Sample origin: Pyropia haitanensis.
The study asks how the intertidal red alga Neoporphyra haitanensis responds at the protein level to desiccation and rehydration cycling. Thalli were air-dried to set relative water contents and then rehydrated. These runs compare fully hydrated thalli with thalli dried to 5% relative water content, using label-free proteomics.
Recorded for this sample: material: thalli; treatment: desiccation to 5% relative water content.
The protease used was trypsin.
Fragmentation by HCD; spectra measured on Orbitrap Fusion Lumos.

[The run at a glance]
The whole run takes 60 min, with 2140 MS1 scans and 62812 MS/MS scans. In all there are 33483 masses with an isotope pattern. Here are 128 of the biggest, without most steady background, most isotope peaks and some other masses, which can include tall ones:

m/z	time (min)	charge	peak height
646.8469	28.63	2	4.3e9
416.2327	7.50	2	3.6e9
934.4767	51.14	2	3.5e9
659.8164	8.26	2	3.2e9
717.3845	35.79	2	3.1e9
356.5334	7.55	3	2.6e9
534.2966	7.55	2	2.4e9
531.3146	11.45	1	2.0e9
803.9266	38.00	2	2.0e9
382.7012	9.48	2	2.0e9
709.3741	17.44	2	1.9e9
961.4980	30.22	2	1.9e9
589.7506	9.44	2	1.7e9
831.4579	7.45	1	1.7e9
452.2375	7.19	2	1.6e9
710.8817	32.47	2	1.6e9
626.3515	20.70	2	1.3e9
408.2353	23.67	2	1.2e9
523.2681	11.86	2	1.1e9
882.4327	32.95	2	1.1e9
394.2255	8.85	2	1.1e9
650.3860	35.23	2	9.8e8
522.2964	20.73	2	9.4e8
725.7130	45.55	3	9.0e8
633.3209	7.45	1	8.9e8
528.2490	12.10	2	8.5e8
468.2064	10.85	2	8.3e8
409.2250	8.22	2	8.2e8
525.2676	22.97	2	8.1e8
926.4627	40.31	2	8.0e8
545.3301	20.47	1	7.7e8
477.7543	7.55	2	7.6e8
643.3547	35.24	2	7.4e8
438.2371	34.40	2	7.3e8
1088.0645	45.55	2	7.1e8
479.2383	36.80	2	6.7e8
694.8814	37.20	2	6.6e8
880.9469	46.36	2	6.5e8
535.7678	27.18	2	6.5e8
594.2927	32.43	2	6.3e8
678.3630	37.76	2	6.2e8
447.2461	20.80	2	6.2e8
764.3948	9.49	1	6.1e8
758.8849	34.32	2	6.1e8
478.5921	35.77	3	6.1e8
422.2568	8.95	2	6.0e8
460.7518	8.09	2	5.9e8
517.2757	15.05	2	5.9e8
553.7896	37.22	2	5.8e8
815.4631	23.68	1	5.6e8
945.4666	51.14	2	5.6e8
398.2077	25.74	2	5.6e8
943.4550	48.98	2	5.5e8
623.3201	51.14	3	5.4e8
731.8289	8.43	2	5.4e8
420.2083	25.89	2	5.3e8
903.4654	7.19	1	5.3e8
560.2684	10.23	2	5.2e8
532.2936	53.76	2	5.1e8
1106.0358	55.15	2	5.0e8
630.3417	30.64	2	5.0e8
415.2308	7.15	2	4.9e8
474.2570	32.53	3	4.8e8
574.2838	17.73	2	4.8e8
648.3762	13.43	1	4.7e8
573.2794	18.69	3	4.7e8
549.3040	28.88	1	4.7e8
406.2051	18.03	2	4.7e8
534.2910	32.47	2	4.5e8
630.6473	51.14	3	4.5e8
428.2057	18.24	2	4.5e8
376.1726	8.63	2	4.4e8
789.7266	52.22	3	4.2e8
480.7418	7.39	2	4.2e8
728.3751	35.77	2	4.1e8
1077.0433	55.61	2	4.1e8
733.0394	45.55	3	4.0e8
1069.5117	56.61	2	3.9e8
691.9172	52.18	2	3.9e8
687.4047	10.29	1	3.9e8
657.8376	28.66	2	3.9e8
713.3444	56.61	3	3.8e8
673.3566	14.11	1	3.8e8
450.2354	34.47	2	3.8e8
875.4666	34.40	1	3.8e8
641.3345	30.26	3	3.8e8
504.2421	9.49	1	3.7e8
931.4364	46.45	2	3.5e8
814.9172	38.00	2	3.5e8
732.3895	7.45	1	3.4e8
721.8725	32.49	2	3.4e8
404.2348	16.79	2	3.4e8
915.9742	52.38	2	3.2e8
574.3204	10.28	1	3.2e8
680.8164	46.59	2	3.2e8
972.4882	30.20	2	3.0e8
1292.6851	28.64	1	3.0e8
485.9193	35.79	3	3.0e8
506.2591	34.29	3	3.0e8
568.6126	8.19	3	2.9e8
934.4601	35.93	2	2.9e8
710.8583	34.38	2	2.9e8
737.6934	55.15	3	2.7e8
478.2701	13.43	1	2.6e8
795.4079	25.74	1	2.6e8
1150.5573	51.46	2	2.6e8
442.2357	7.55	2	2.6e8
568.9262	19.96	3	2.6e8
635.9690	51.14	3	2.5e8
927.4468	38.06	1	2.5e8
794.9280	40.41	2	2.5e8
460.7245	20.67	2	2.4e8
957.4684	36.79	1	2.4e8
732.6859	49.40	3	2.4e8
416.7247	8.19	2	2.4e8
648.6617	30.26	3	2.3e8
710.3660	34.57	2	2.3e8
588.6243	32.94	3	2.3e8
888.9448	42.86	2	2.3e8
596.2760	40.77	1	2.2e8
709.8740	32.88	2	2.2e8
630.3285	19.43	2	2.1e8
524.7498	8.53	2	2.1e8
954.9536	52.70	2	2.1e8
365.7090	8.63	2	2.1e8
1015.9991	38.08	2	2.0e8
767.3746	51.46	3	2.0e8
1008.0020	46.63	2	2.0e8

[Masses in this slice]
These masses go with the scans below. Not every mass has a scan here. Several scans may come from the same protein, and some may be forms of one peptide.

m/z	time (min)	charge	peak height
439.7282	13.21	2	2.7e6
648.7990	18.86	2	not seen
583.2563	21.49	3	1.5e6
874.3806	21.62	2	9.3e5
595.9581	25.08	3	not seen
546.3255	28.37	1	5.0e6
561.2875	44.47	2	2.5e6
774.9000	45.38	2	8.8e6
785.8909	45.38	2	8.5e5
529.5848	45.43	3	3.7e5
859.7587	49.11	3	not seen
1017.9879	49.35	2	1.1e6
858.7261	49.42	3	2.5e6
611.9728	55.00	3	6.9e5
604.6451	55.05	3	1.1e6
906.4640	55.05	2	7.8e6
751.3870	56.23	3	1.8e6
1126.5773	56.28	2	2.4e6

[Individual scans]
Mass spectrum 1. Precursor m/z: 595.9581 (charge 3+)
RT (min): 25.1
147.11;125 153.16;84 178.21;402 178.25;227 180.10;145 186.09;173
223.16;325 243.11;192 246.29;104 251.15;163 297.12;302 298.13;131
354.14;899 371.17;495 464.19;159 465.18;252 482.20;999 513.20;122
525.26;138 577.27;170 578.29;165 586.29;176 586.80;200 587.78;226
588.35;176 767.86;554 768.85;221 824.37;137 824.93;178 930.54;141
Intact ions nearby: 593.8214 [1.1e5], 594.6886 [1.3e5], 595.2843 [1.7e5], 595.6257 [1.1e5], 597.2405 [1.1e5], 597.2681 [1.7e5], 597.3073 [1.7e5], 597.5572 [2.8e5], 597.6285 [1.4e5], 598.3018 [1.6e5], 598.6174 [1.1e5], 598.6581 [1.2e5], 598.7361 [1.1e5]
What each peak is: no assignments
Peptide: not identified

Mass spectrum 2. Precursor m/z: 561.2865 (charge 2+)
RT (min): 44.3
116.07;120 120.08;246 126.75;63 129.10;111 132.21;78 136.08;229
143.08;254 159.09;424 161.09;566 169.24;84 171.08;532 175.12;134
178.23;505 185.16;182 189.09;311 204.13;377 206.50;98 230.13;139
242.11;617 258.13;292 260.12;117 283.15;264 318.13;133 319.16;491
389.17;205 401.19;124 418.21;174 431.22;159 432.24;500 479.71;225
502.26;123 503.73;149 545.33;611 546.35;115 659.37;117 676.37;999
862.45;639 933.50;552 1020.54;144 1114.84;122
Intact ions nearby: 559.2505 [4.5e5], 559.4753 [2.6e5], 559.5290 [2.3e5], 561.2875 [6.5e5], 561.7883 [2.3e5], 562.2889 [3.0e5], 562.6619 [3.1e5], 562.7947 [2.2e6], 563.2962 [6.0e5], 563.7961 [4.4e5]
What each peak is: 204.13 y2 | 319.16 y3 | 432.24 y4 | 545.33 y5 | 676.37 y6 | 862.45 y7 | 933.50 y8 | 1020.54 y9 | 189.09 b2 | 260.12 b3 | 129.10 y1-H2O | 502.26 y9-NH3++ | 171.08 b2-H2O | 242.11 b3-H2O | 161.09 a2 | 230.13 AW-CO internal | 258.13 AW internal | 318.13 WM internal | 389.17 AWM internal | 159.09 imm(W)
Peptide: TSAWMLIDGK 99%
From: Uncharacterized protein (I4F81_012731, A0ACC3CJH5, Pyropia yezoensis)

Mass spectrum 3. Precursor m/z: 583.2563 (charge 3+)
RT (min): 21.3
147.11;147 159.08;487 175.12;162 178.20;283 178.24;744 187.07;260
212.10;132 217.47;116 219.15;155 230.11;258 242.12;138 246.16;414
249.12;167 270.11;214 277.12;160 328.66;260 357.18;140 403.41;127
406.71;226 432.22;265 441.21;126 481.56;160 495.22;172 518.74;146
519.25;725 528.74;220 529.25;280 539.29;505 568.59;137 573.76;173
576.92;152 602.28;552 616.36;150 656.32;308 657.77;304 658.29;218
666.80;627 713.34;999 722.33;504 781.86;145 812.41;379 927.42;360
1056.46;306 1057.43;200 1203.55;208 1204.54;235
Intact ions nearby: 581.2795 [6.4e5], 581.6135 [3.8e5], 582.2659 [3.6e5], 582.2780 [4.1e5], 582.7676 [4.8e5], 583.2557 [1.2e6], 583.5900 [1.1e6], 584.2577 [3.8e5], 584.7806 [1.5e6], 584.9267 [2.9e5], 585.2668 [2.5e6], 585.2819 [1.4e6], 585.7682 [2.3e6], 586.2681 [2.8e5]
What each peak is: 175.12 y1 | 246.16 y2 | 432.22 y4 | 519.25 y5 | 656.32 y6 | 328.66 y6++ | 713.34 y7 | 812.41 y8 | 406.71 y8++ | 927.42 y9 | 1056.46 y10 | 528.74 y10++ | 1203.55 y11 | 602.28 y11++ | 666.80 y12++ | 187.07 b2 | 658.29 y12-NH3++ | 722.33 y13-NH3++ | 270.11 b3-H2O | 159.08 a2 | 1204.54 y11 M+1
Peptide: DATQEFEDVGHSGEAR 99%
From: Uncharacterized protein (I4F81_012731, A0ACC3CJH5, Pyropia yezoensis)

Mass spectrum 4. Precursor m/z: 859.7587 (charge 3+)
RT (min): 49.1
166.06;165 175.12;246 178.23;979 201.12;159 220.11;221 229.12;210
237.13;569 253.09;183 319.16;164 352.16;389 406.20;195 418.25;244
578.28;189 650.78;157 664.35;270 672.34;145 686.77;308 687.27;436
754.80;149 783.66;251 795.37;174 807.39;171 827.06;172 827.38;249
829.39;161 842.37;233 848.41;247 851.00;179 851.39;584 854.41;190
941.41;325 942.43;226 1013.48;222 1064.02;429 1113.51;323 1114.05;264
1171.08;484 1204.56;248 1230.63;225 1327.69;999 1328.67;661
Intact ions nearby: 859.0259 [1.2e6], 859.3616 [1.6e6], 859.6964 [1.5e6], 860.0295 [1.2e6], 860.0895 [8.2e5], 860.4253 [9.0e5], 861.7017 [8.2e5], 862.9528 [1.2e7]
What each peak is: 175.12 y1 | 418.25 y4 | 1230.63 y12 | 1327.69 y13 | 664.35 y13++ | 1013.48 y19++ | 1064.02 y20++ | 1171.08 y22++ | 237.13 b2 | 352.16 b3 | 1113.51 b10
Peptide: VHDVTAFLDDHPGGDEILLDATAR 90%
From: Uncharacterized protein (I4F81_012731, A0ACC3CJH5, Pyropia yezoensis)

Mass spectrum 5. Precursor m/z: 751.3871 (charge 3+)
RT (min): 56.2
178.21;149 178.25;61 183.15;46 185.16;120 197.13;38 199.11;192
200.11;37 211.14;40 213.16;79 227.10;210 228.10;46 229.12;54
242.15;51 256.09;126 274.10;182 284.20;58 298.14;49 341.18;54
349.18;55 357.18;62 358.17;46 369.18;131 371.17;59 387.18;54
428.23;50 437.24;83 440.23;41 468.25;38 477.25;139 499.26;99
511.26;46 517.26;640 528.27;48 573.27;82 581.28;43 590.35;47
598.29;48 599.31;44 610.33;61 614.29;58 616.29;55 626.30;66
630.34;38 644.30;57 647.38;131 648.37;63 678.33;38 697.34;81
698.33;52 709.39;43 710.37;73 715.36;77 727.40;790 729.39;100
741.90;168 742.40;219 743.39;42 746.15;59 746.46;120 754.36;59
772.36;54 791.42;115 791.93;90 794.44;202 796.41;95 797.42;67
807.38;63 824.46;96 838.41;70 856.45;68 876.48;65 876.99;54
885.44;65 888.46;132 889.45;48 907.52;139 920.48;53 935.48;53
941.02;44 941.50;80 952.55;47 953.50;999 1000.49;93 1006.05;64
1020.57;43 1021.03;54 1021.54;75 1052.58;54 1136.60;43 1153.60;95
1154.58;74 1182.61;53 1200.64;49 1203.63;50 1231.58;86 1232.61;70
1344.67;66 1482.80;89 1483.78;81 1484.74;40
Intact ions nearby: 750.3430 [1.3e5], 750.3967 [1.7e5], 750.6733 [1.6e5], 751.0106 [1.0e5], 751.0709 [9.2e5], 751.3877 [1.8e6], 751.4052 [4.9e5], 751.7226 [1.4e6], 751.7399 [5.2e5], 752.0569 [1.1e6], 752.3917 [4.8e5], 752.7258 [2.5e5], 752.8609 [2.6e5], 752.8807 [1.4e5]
What each peak is: 349.18 y3 | 517.26 y5 | 630.34 y6 | 727.40 y7 | 856.45 y8 | 953.50 y9 | 477.25 y9++ | 1052.58 y10 | 1153.60 y11 | 274.10 b3 | 387.18 b4 | 573.27 b5 | 644.30 b6 | 772.36 b8 | 885.44 b9 | 1000.49 b10 | 709.39 y7-H2O | 710.37 y7-NH3 | 935.48 y9-H2O | 468.25 y9-H2O++ | 1136.60 y11-NH3 | 796.41 y16-NH3++ | 256.09 b3-H2O | 369.18 b4-H2O | 626.30 b6-H2O | 697.34 b7-H2O | 754.36 b8-H2O | 183.15 PL-CO internal | 197.13 VP internal | 199.11 PE-CO internal | 211.14 PL internal | 227.10 PE internal | 229.12 LD internal | 242.15 AGL internal | 437.24 PEPL internal
Peptide: N(deam)GTIWAAGLDVTVPEPLPASDK 98%
From: Uncharacterized protein (I4F81_002570, A0ACC3BQU1, Pyropia yezoensis)

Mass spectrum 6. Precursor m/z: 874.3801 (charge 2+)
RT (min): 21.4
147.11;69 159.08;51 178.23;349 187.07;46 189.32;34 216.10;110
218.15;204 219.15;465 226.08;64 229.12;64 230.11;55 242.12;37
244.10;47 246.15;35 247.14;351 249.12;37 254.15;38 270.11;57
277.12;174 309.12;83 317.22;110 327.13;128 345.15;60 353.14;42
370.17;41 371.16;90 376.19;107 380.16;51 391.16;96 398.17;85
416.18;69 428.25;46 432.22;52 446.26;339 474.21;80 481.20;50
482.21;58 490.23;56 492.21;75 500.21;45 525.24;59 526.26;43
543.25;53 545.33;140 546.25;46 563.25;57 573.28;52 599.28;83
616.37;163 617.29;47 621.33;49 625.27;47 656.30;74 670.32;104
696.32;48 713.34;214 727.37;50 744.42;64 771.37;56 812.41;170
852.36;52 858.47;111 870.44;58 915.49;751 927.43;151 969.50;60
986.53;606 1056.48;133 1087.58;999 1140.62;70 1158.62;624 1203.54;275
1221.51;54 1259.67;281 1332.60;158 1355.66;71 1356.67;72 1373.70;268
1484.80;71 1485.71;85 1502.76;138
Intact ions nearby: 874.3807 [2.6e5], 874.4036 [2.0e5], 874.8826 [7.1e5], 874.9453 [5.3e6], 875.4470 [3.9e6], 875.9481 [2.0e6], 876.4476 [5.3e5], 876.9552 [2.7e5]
The same neutral mass as scan 3, at another charge and at about the same time. Shared peaks include scan 3's y2, y4, y6, y7, y8, y9, y10 and y11.
What each peak is: 246.15 y2 | 432.22 y4 | 656.30 y6 | 713.34 y7 | 812.41 y8 | 927.43 y9 | 1056.48 y10 | 1203.54 y11 | 1332.60 y12 | 187.07 b2 | 416.18 b4 | 696.32 y7-NH3 | 270.11 b3-H2O | 398.17 b4-H2O | 159.08 a2
Peptide: DATQEFEDVGHSGEAR 99%
From: Uncharacterized protein (I4F81_012731, A0ACC3CJH5, Pyropia yezoensis)

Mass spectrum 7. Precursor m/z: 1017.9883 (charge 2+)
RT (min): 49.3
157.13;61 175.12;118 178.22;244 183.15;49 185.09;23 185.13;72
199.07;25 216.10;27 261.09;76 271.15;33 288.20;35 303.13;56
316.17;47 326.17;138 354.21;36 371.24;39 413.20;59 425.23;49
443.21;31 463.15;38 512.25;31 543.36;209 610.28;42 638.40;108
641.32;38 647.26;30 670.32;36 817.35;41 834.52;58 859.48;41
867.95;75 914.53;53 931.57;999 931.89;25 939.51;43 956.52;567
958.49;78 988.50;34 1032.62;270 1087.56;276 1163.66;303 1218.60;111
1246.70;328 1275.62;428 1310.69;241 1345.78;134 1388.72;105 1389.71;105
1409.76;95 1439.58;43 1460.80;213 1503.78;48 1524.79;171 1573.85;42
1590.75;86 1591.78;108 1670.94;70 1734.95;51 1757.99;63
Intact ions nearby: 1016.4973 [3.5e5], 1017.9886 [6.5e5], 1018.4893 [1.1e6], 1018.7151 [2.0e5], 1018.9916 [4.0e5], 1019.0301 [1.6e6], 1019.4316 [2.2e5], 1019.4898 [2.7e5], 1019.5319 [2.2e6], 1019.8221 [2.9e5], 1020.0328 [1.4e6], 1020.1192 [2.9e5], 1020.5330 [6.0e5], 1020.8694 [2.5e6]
What each peak is: 175.12 y1 | 288.20 y2 | 543.36 y5 | 859.48 y8 | 956.52 y9 | 1087.56 y10 | 1218.60 y11 | 1275.62 y12 | 1388.72 y13 | 1590.75 y15 | 185.13 b2 | 316.17 b3 | 647.26 b6 | 157.13 a2 | 463.15 MESD internal | 1389.71 y13 M+1
Peptide: ALMESDLGMMPNSDGVVIR 99%
From: Uncharacterized protein (I4F81_009579, A0ACC3CAV0, Pyropia yezoensis)

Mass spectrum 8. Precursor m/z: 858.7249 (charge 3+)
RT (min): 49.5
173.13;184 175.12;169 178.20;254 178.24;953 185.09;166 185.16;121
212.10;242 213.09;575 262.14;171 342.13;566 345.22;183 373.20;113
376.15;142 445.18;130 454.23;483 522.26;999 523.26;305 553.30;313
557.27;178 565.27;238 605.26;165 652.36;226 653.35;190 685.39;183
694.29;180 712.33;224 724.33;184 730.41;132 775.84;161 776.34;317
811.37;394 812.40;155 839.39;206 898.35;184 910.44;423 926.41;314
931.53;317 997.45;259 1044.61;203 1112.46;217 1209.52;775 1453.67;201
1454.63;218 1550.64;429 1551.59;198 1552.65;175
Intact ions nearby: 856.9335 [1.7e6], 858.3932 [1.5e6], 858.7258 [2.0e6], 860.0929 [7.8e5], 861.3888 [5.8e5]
What each peak is: 262.14 y2 | 522.26 y4 | 724.33 y6 | 926.41 y8 | 1112.46 y10 | 1209.52 y11 | 605.26 y11++ | 1550.64 y14 | 811.37 b7 | 910.44 b8 | 565.27 b5-H2O | 342.13 PDE internal | 553.30 PNLEV internal
Peptide: EEPNLEVVIPDEPDASDAMPYDK with an M+1 precursor 90%
From: Uncharacterized protein (I4F81_002570, A0ACC3BQU1, Pyropia yezoensis)

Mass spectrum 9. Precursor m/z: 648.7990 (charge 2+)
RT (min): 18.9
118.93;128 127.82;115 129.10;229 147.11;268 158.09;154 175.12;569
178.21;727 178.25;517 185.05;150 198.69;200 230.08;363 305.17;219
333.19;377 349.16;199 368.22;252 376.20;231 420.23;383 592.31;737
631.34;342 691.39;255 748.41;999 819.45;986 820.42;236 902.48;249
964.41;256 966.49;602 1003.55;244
What each peak is: 147.11 y1 | 333.19 y2 | 420.23 y3 | 592.31 y5 | 691.39 y6 | 748.41 y7 | 966.49 y9 | 230.08 b2 | 964.41 b10 | 129.10 y1-H2O | 902.48 y9-CH4SO
Peptide: NDTM(ox)AGVTASWK 99%
From: Uncharacterized protein (I4F81_009576, A0ACC3CBB7, Pyropia yezoensis)

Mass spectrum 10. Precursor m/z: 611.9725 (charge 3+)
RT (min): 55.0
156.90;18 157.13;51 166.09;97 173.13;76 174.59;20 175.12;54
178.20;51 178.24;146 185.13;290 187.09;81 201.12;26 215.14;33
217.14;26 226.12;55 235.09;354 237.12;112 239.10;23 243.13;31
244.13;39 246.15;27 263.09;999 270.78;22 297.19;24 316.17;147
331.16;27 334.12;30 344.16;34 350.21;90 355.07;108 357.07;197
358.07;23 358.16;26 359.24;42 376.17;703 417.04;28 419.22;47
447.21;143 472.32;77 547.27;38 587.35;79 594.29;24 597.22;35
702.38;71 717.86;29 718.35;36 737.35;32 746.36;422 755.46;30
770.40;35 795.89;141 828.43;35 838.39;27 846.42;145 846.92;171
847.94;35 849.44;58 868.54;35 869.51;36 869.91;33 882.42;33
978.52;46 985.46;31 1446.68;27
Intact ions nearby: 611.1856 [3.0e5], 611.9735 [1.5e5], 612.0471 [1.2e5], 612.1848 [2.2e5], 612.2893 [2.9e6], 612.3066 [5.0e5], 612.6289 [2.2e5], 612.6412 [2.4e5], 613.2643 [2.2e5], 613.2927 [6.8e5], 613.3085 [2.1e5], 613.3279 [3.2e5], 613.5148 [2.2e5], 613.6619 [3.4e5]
What each peak is: 175.12 y1 | 246.15 y2 | 359.24 y3 | 472.32 y4 | 587.35 y5 | 702.38 y6 | 849.44 y7 | 746.36 y13++ | 795.89 y14++ | 846.42 y15++ | 244.13 b3 | 985.46 b10 | 737.35 y13-H2O++ | 226.12 b3-H2O | 846.92 y15++ M+1
Peptide: AATVGATYVEFDDLLAR + a sodium ion in place of a proton (+21.982 Da) (site open) 90%
From: Uncharacterized protein (I4F81_002570, A0ACC3BQU1, Pyropia yezoensis)

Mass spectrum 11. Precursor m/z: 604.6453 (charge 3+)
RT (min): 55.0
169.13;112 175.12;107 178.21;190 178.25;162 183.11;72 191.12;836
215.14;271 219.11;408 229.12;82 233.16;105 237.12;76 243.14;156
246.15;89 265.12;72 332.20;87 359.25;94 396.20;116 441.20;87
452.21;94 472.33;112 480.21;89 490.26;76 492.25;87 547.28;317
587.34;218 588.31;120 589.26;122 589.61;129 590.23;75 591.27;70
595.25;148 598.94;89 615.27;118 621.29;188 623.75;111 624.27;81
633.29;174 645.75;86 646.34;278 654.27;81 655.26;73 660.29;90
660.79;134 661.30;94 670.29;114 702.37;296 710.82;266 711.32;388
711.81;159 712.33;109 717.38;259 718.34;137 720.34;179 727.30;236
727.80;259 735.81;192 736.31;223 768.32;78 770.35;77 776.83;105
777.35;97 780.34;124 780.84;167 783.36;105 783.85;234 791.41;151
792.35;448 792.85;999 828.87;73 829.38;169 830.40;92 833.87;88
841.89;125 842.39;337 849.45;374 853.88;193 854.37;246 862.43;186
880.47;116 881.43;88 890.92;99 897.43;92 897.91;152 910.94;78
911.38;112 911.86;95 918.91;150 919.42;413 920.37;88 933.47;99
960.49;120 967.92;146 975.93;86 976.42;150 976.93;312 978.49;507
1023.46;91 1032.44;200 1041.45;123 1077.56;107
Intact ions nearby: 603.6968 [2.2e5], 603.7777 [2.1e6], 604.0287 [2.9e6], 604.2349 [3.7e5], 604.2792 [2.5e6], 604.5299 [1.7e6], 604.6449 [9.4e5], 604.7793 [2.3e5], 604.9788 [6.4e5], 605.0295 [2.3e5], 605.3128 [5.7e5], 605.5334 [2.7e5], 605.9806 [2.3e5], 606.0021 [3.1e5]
Compared with scan 10, this peptide measures about 21.98 Da lighter. The peaks in common include that scan's y1, y2, y3, y4, y5, y6 and y7.
What each peak is: 175.12 y1 | 246.15 y2 | 359.25 y3 | 472.33 y4 | 587.34 y5 | 702.37 y6 | 849.45 y7 | 978.49 y8 | 1077.56 y9 | 960.49 y8-H2O | 862.43 y16-NH3++
Peptide: AATVGATYVEFDDLLAR 90%
From: Uncharacterized protein (I4F81_002570, A0ACC3BQU1, Pyropia yezoensis)

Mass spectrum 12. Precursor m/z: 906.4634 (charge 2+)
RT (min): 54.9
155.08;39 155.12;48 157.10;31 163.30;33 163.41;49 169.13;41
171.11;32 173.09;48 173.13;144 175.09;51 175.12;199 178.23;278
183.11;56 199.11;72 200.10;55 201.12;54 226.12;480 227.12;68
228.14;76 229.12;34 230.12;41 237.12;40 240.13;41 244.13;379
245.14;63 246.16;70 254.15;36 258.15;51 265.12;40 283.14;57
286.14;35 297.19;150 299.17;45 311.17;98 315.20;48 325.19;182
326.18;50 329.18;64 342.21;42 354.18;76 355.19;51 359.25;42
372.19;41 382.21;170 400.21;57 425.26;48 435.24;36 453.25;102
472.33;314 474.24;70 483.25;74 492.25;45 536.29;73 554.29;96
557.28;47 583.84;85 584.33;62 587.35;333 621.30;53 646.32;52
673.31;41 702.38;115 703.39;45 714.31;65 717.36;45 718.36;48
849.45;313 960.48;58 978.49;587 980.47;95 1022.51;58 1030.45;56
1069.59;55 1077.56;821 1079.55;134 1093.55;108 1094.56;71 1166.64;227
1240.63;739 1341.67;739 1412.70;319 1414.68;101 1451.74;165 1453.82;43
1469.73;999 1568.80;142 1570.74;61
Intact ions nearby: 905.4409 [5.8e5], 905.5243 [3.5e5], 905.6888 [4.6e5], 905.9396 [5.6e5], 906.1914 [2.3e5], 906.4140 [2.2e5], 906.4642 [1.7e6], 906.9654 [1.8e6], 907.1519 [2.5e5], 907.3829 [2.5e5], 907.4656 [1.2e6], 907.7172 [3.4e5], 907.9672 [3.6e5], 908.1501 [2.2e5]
The same neutral mass as scan 11, at another charge and at about the same time. Recurring here: scan 11's y1, y2, y4, y5, y6, y7, y8 and y9.
What each peak is: 175.12 y1 | 246.16 y2 | 472.33 y4 | 587.35 y5 | 702.38 y6 | 849.45 y7 | 978.49 y8 | 1077.56 y9 | 1240.63 y10 | 1341.67 y11 | 1412.70 y12 | 1469.73 y13 | 1568.80 y14 | 244.13 b3 | 400.21 b5 | 342.21 y3-NH3 | 960.48 y8-H2O | 226.12 b3-H2O | 325.19 b4-H2O | 382.21 b5-H2O | 453.25 b6-H2O | 554.29 b7-H2O | 717.36 b8-H2O | 155.08 AT-H2O internal | 157.10 VG internal | 173.09 AT internal | 228.14 VGA internal | 229.12 VE internal | 230.12 GAT internal | 237.12 TY-CO internal | 240.13 TVG-H2O internal | 258.15 TVG internal | 265.12 TY internal | 329.18 ATVG internal
Peptide: AATVGATYVEFDDLLAR 99%
From: Uncharacterized protein (I4F81_002570, A0ACC3BQU1, Pyropia yezoensis)

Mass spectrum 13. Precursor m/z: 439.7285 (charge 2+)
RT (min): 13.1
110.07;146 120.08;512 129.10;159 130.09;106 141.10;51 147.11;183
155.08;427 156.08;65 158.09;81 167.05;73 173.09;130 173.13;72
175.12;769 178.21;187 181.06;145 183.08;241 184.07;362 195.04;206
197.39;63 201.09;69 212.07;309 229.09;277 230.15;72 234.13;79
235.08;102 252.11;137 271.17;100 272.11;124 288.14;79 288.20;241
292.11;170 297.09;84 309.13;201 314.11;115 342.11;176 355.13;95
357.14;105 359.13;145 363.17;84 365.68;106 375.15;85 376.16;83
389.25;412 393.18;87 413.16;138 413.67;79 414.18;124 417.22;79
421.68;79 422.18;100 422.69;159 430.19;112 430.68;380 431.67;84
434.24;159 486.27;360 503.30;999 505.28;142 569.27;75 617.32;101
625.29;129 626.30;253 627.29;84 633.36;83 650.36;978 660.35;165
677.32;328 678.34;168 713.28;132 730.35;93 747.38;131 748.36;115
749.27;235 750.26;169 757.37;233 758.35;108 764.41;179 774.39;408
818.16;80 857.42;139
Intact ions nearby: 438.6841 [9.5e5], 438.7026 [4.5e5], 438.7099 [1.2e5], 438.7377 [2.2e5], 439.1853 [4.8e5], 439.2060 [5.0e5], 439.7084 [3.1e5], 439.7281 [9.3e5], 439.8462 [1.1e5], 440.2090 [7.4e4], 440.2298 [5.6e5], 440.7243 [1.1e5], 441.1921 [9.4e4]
What each peak is: 175.12 y1 | 288.20 y2 | 389.25 y3 | 503.30 y4 | 650.36 y5 | 764.41 y6 | 229.09 b2 | 376.16 b3 | 158.09 y1-NH3 | 271.17 y2-NH3 | 486.27 y4-NH3 | 747.38 y6-NH3 | 212.07 b2-NH3 | 359.13 b3-NH3 | 120.08 imm(F)
Peptide: NNFNTIR 99%
From: Uncharacterized protein (I4F81_009579, A0ACC3CAV0, Pyropia yezoensis)

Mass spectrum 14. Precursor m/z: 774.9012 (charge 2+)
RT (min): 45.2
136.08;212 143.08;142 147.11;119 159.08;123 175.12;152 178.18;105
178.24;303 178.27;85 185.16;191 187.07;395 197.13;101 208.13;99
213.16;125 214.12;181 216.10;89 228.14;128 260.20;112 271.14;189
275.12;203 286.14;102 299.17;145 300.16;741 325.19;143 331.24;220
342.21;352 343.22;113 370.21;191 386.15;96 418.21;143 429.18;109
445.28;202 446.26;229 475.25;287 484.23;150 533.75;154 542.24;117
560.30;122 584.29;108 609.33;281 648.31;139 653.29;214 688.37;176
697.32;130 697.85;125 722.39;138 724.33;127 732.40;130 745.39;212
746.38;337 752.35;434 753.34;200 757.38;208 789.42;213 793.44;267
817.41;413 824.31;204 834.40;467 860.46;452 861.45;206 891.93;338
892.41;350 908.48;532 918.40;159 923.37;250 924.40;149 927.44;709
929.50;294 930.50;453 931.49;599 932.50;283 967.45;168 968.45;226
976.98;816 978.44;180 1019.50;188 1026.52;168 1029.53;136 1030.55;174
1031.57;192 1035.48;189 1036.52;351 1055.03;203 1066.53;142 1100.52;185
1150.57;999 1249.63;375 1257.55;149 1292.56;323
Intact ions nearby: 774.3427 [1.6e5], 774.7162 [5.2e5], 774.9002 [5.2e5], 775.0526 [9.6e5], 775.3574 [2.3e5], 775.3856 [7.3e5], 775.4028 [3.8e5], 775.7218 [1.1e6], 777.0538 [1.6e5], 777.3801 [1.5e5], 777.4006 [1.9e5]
What each peak is: 147.11 y1 | 260.20 y2 | 331.24 y3 | 446.26 y4 | 609.33 y5 | 793.44 y7 | 908.48 y8 | 1036.52 y9 | 1150.57 y10 | 1249.63 y11 | 746.38 y13++ | 187.07 b2 | 300.16 b3 | 1019.50 y9-NH3 | 159.08 a2 | 136.08 imm(Y)
Peptide: GEIVNQDALYDALK 99%
From: Uncharacterized protein (I4F81_002570, A0ACC3BQU1, Pyropia yezoensis)

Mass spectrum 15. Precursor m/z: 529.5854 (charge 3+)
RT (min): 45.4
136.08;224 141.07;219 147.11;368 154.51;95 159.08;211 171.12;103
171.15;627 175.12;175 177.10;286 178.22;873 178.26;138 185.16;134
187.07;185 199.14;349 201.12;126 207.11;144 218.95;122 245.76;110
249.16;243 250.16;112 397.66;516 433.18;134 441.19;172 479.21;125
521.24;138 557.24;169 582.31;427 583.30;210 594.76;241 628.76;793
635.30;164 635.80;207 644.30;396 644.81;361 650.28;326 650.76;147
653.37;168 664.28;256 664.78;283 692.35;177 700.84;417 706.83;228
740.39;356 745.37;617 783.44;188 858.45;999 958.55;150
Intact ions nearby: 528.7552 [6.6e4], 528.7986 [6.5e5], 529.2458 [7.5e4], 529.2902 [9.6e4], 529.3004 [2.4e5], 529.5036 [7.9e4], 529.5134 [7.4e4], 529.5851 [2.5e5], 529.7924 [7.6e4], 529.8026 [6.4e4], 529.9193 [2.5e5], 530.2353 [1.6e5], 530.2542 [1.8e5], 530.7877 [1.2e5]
What each peak is: no assignments
Peptide: none found

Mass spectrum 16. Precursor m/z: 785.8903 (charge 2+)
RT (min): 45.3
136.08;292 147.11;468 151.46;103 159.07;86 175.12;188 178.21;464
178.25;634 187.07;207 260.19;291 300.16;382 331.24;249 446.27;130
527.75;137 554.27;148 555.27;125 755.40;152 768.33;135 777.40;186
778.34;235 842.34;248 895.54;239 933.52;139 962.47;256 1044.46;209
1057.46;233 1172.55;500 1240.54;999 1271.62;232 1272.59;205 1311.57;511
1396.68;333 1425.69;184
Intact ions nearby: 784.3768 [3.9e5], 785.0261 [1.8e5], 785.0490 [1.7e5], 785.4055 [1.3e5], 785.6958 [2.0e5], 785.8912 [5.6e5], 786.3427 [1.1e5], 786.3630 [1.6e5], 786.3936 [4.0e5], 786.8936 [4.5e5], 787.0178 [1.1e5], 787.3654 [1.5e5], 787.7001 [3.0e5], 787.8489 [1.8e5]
Compared with scan 14, this peptide measures about 21.98 Da heavier. Recurring here: that scan's b2, b3, y1, y2, y3 and y4. Shifted by that mass: that scan's y10 to 1172.55, y11 to 1271.62.
What each peak is: 147.11 y1 | 260.19 y2 | 331.24 y3 | 446.27 y4 | 1172.55 y10 | 1271.62 y11 | 187.07 b2 | 300.16 b3 | 778.34 b7 | 962.47 b9 | 1240.54 b11 | 1311.57 b12 | 159.07 a2 | 136.08 imm(Y)
Peptide: GEIVNQDALYDALK with a sodium ion in place of a proton (+21.982 Da) (unlocalised) 90%
From: Uncharacterized protein (I4F81_002570, A0ACC3BQU1, Pyropia yezoensis)

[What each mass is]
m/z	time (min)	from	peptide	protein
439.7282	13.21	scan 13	NNFNTIR	Uncharacterized protein (A0ACC3CAV0)
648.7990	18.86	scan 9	NDTM(ox)AGVTASWK	Uncharacterized protein (A0ACC3CBB7)
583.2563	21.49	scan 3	DATQEFEDVGHSGEAR	Uncharacterized protein (A0ACC3CJH5)
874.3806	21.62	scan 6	DATQEFEDVGHSGEAR	Uncharacterized protein (A0ACC3CJH5)
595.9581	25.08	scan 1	unknown	-
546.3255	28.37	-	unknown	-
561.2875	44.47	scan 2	TSAWMLIDGK	Uncharacterized protein (A0ACC3CJH5)
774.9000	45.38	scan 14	GEIVNQDALYDALK	Uncharacterized protein (A0ACC3BQU1)
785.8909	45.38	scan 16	GEIVNQDALYDALK and a sodium ion in place of a proton (+21.982 Da), position not fixed by the fragments	Uncharacterized protein (A0ACC3BQU1)
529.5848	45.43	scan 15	unknown	-
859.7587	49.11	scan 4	VHDVTAFLDDHPGGDEILLDATAR	Uncharacterized protein (A0ACC3CJH5)
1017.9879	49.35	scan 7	ALMESDLGMMPNSDGVVIR	Uncharacterized protein (A0ACC3CAV0)
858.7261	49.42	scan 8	EEPNLEVVIPDEPDASDAMPYDK with an M+1 precursor	Uncharacterized protein (A0ACC3BQU1)
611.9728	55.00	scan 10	AATVGATYVEFDDLLAR plus a sodium ion in place of a proton (+21.982 Da), site not determined	Uncharacterized protein (A0ACC3BQU1)
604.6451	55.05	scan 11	AATVGATYVEFDDLLAR	Uncharacterized protein (A0ACC3BQU1)
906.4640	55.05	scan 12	AATVGATYVEFDDLLAR	Uncharacterized protein (A0ACC3BQU1)
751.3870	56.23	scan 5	N(deam)GTIWAAGLDVTVPEPLPASDK	Uncharacterized protein (A0ACC3BQU1)
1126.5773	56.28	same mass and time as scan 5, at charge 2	N(deam)GTIWAAGLDVTVPEPLPASDK	Uncharacterized protein (A0ACC3BQU1)

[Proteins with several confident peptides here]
- Scans 2, 3, 4 and 6: 3 peptides of Uncharacterized protein (I4F81_012731, A0ACC3CJH5, Pyropia yezoensis). These scans cover residues 22-71 of its 137 residues.
- Scans 5, 8, 10, 11, 12, 14 and 16: 4 peptides of Uncharacterized protein (I4F81_002570, A0ACC3BQU1, Pyropia yezoensis). These scans cover residues 27-49, 199-215 and 253-288 of its 338 residues.
- Scans 7 and 13: 2 peptides of Uncharacterized protein (I4F81_009579, A0ACC3CAV0, Pyropia yezoensis). These scans cover residues 90-96 and 149-167 of its 253 residues.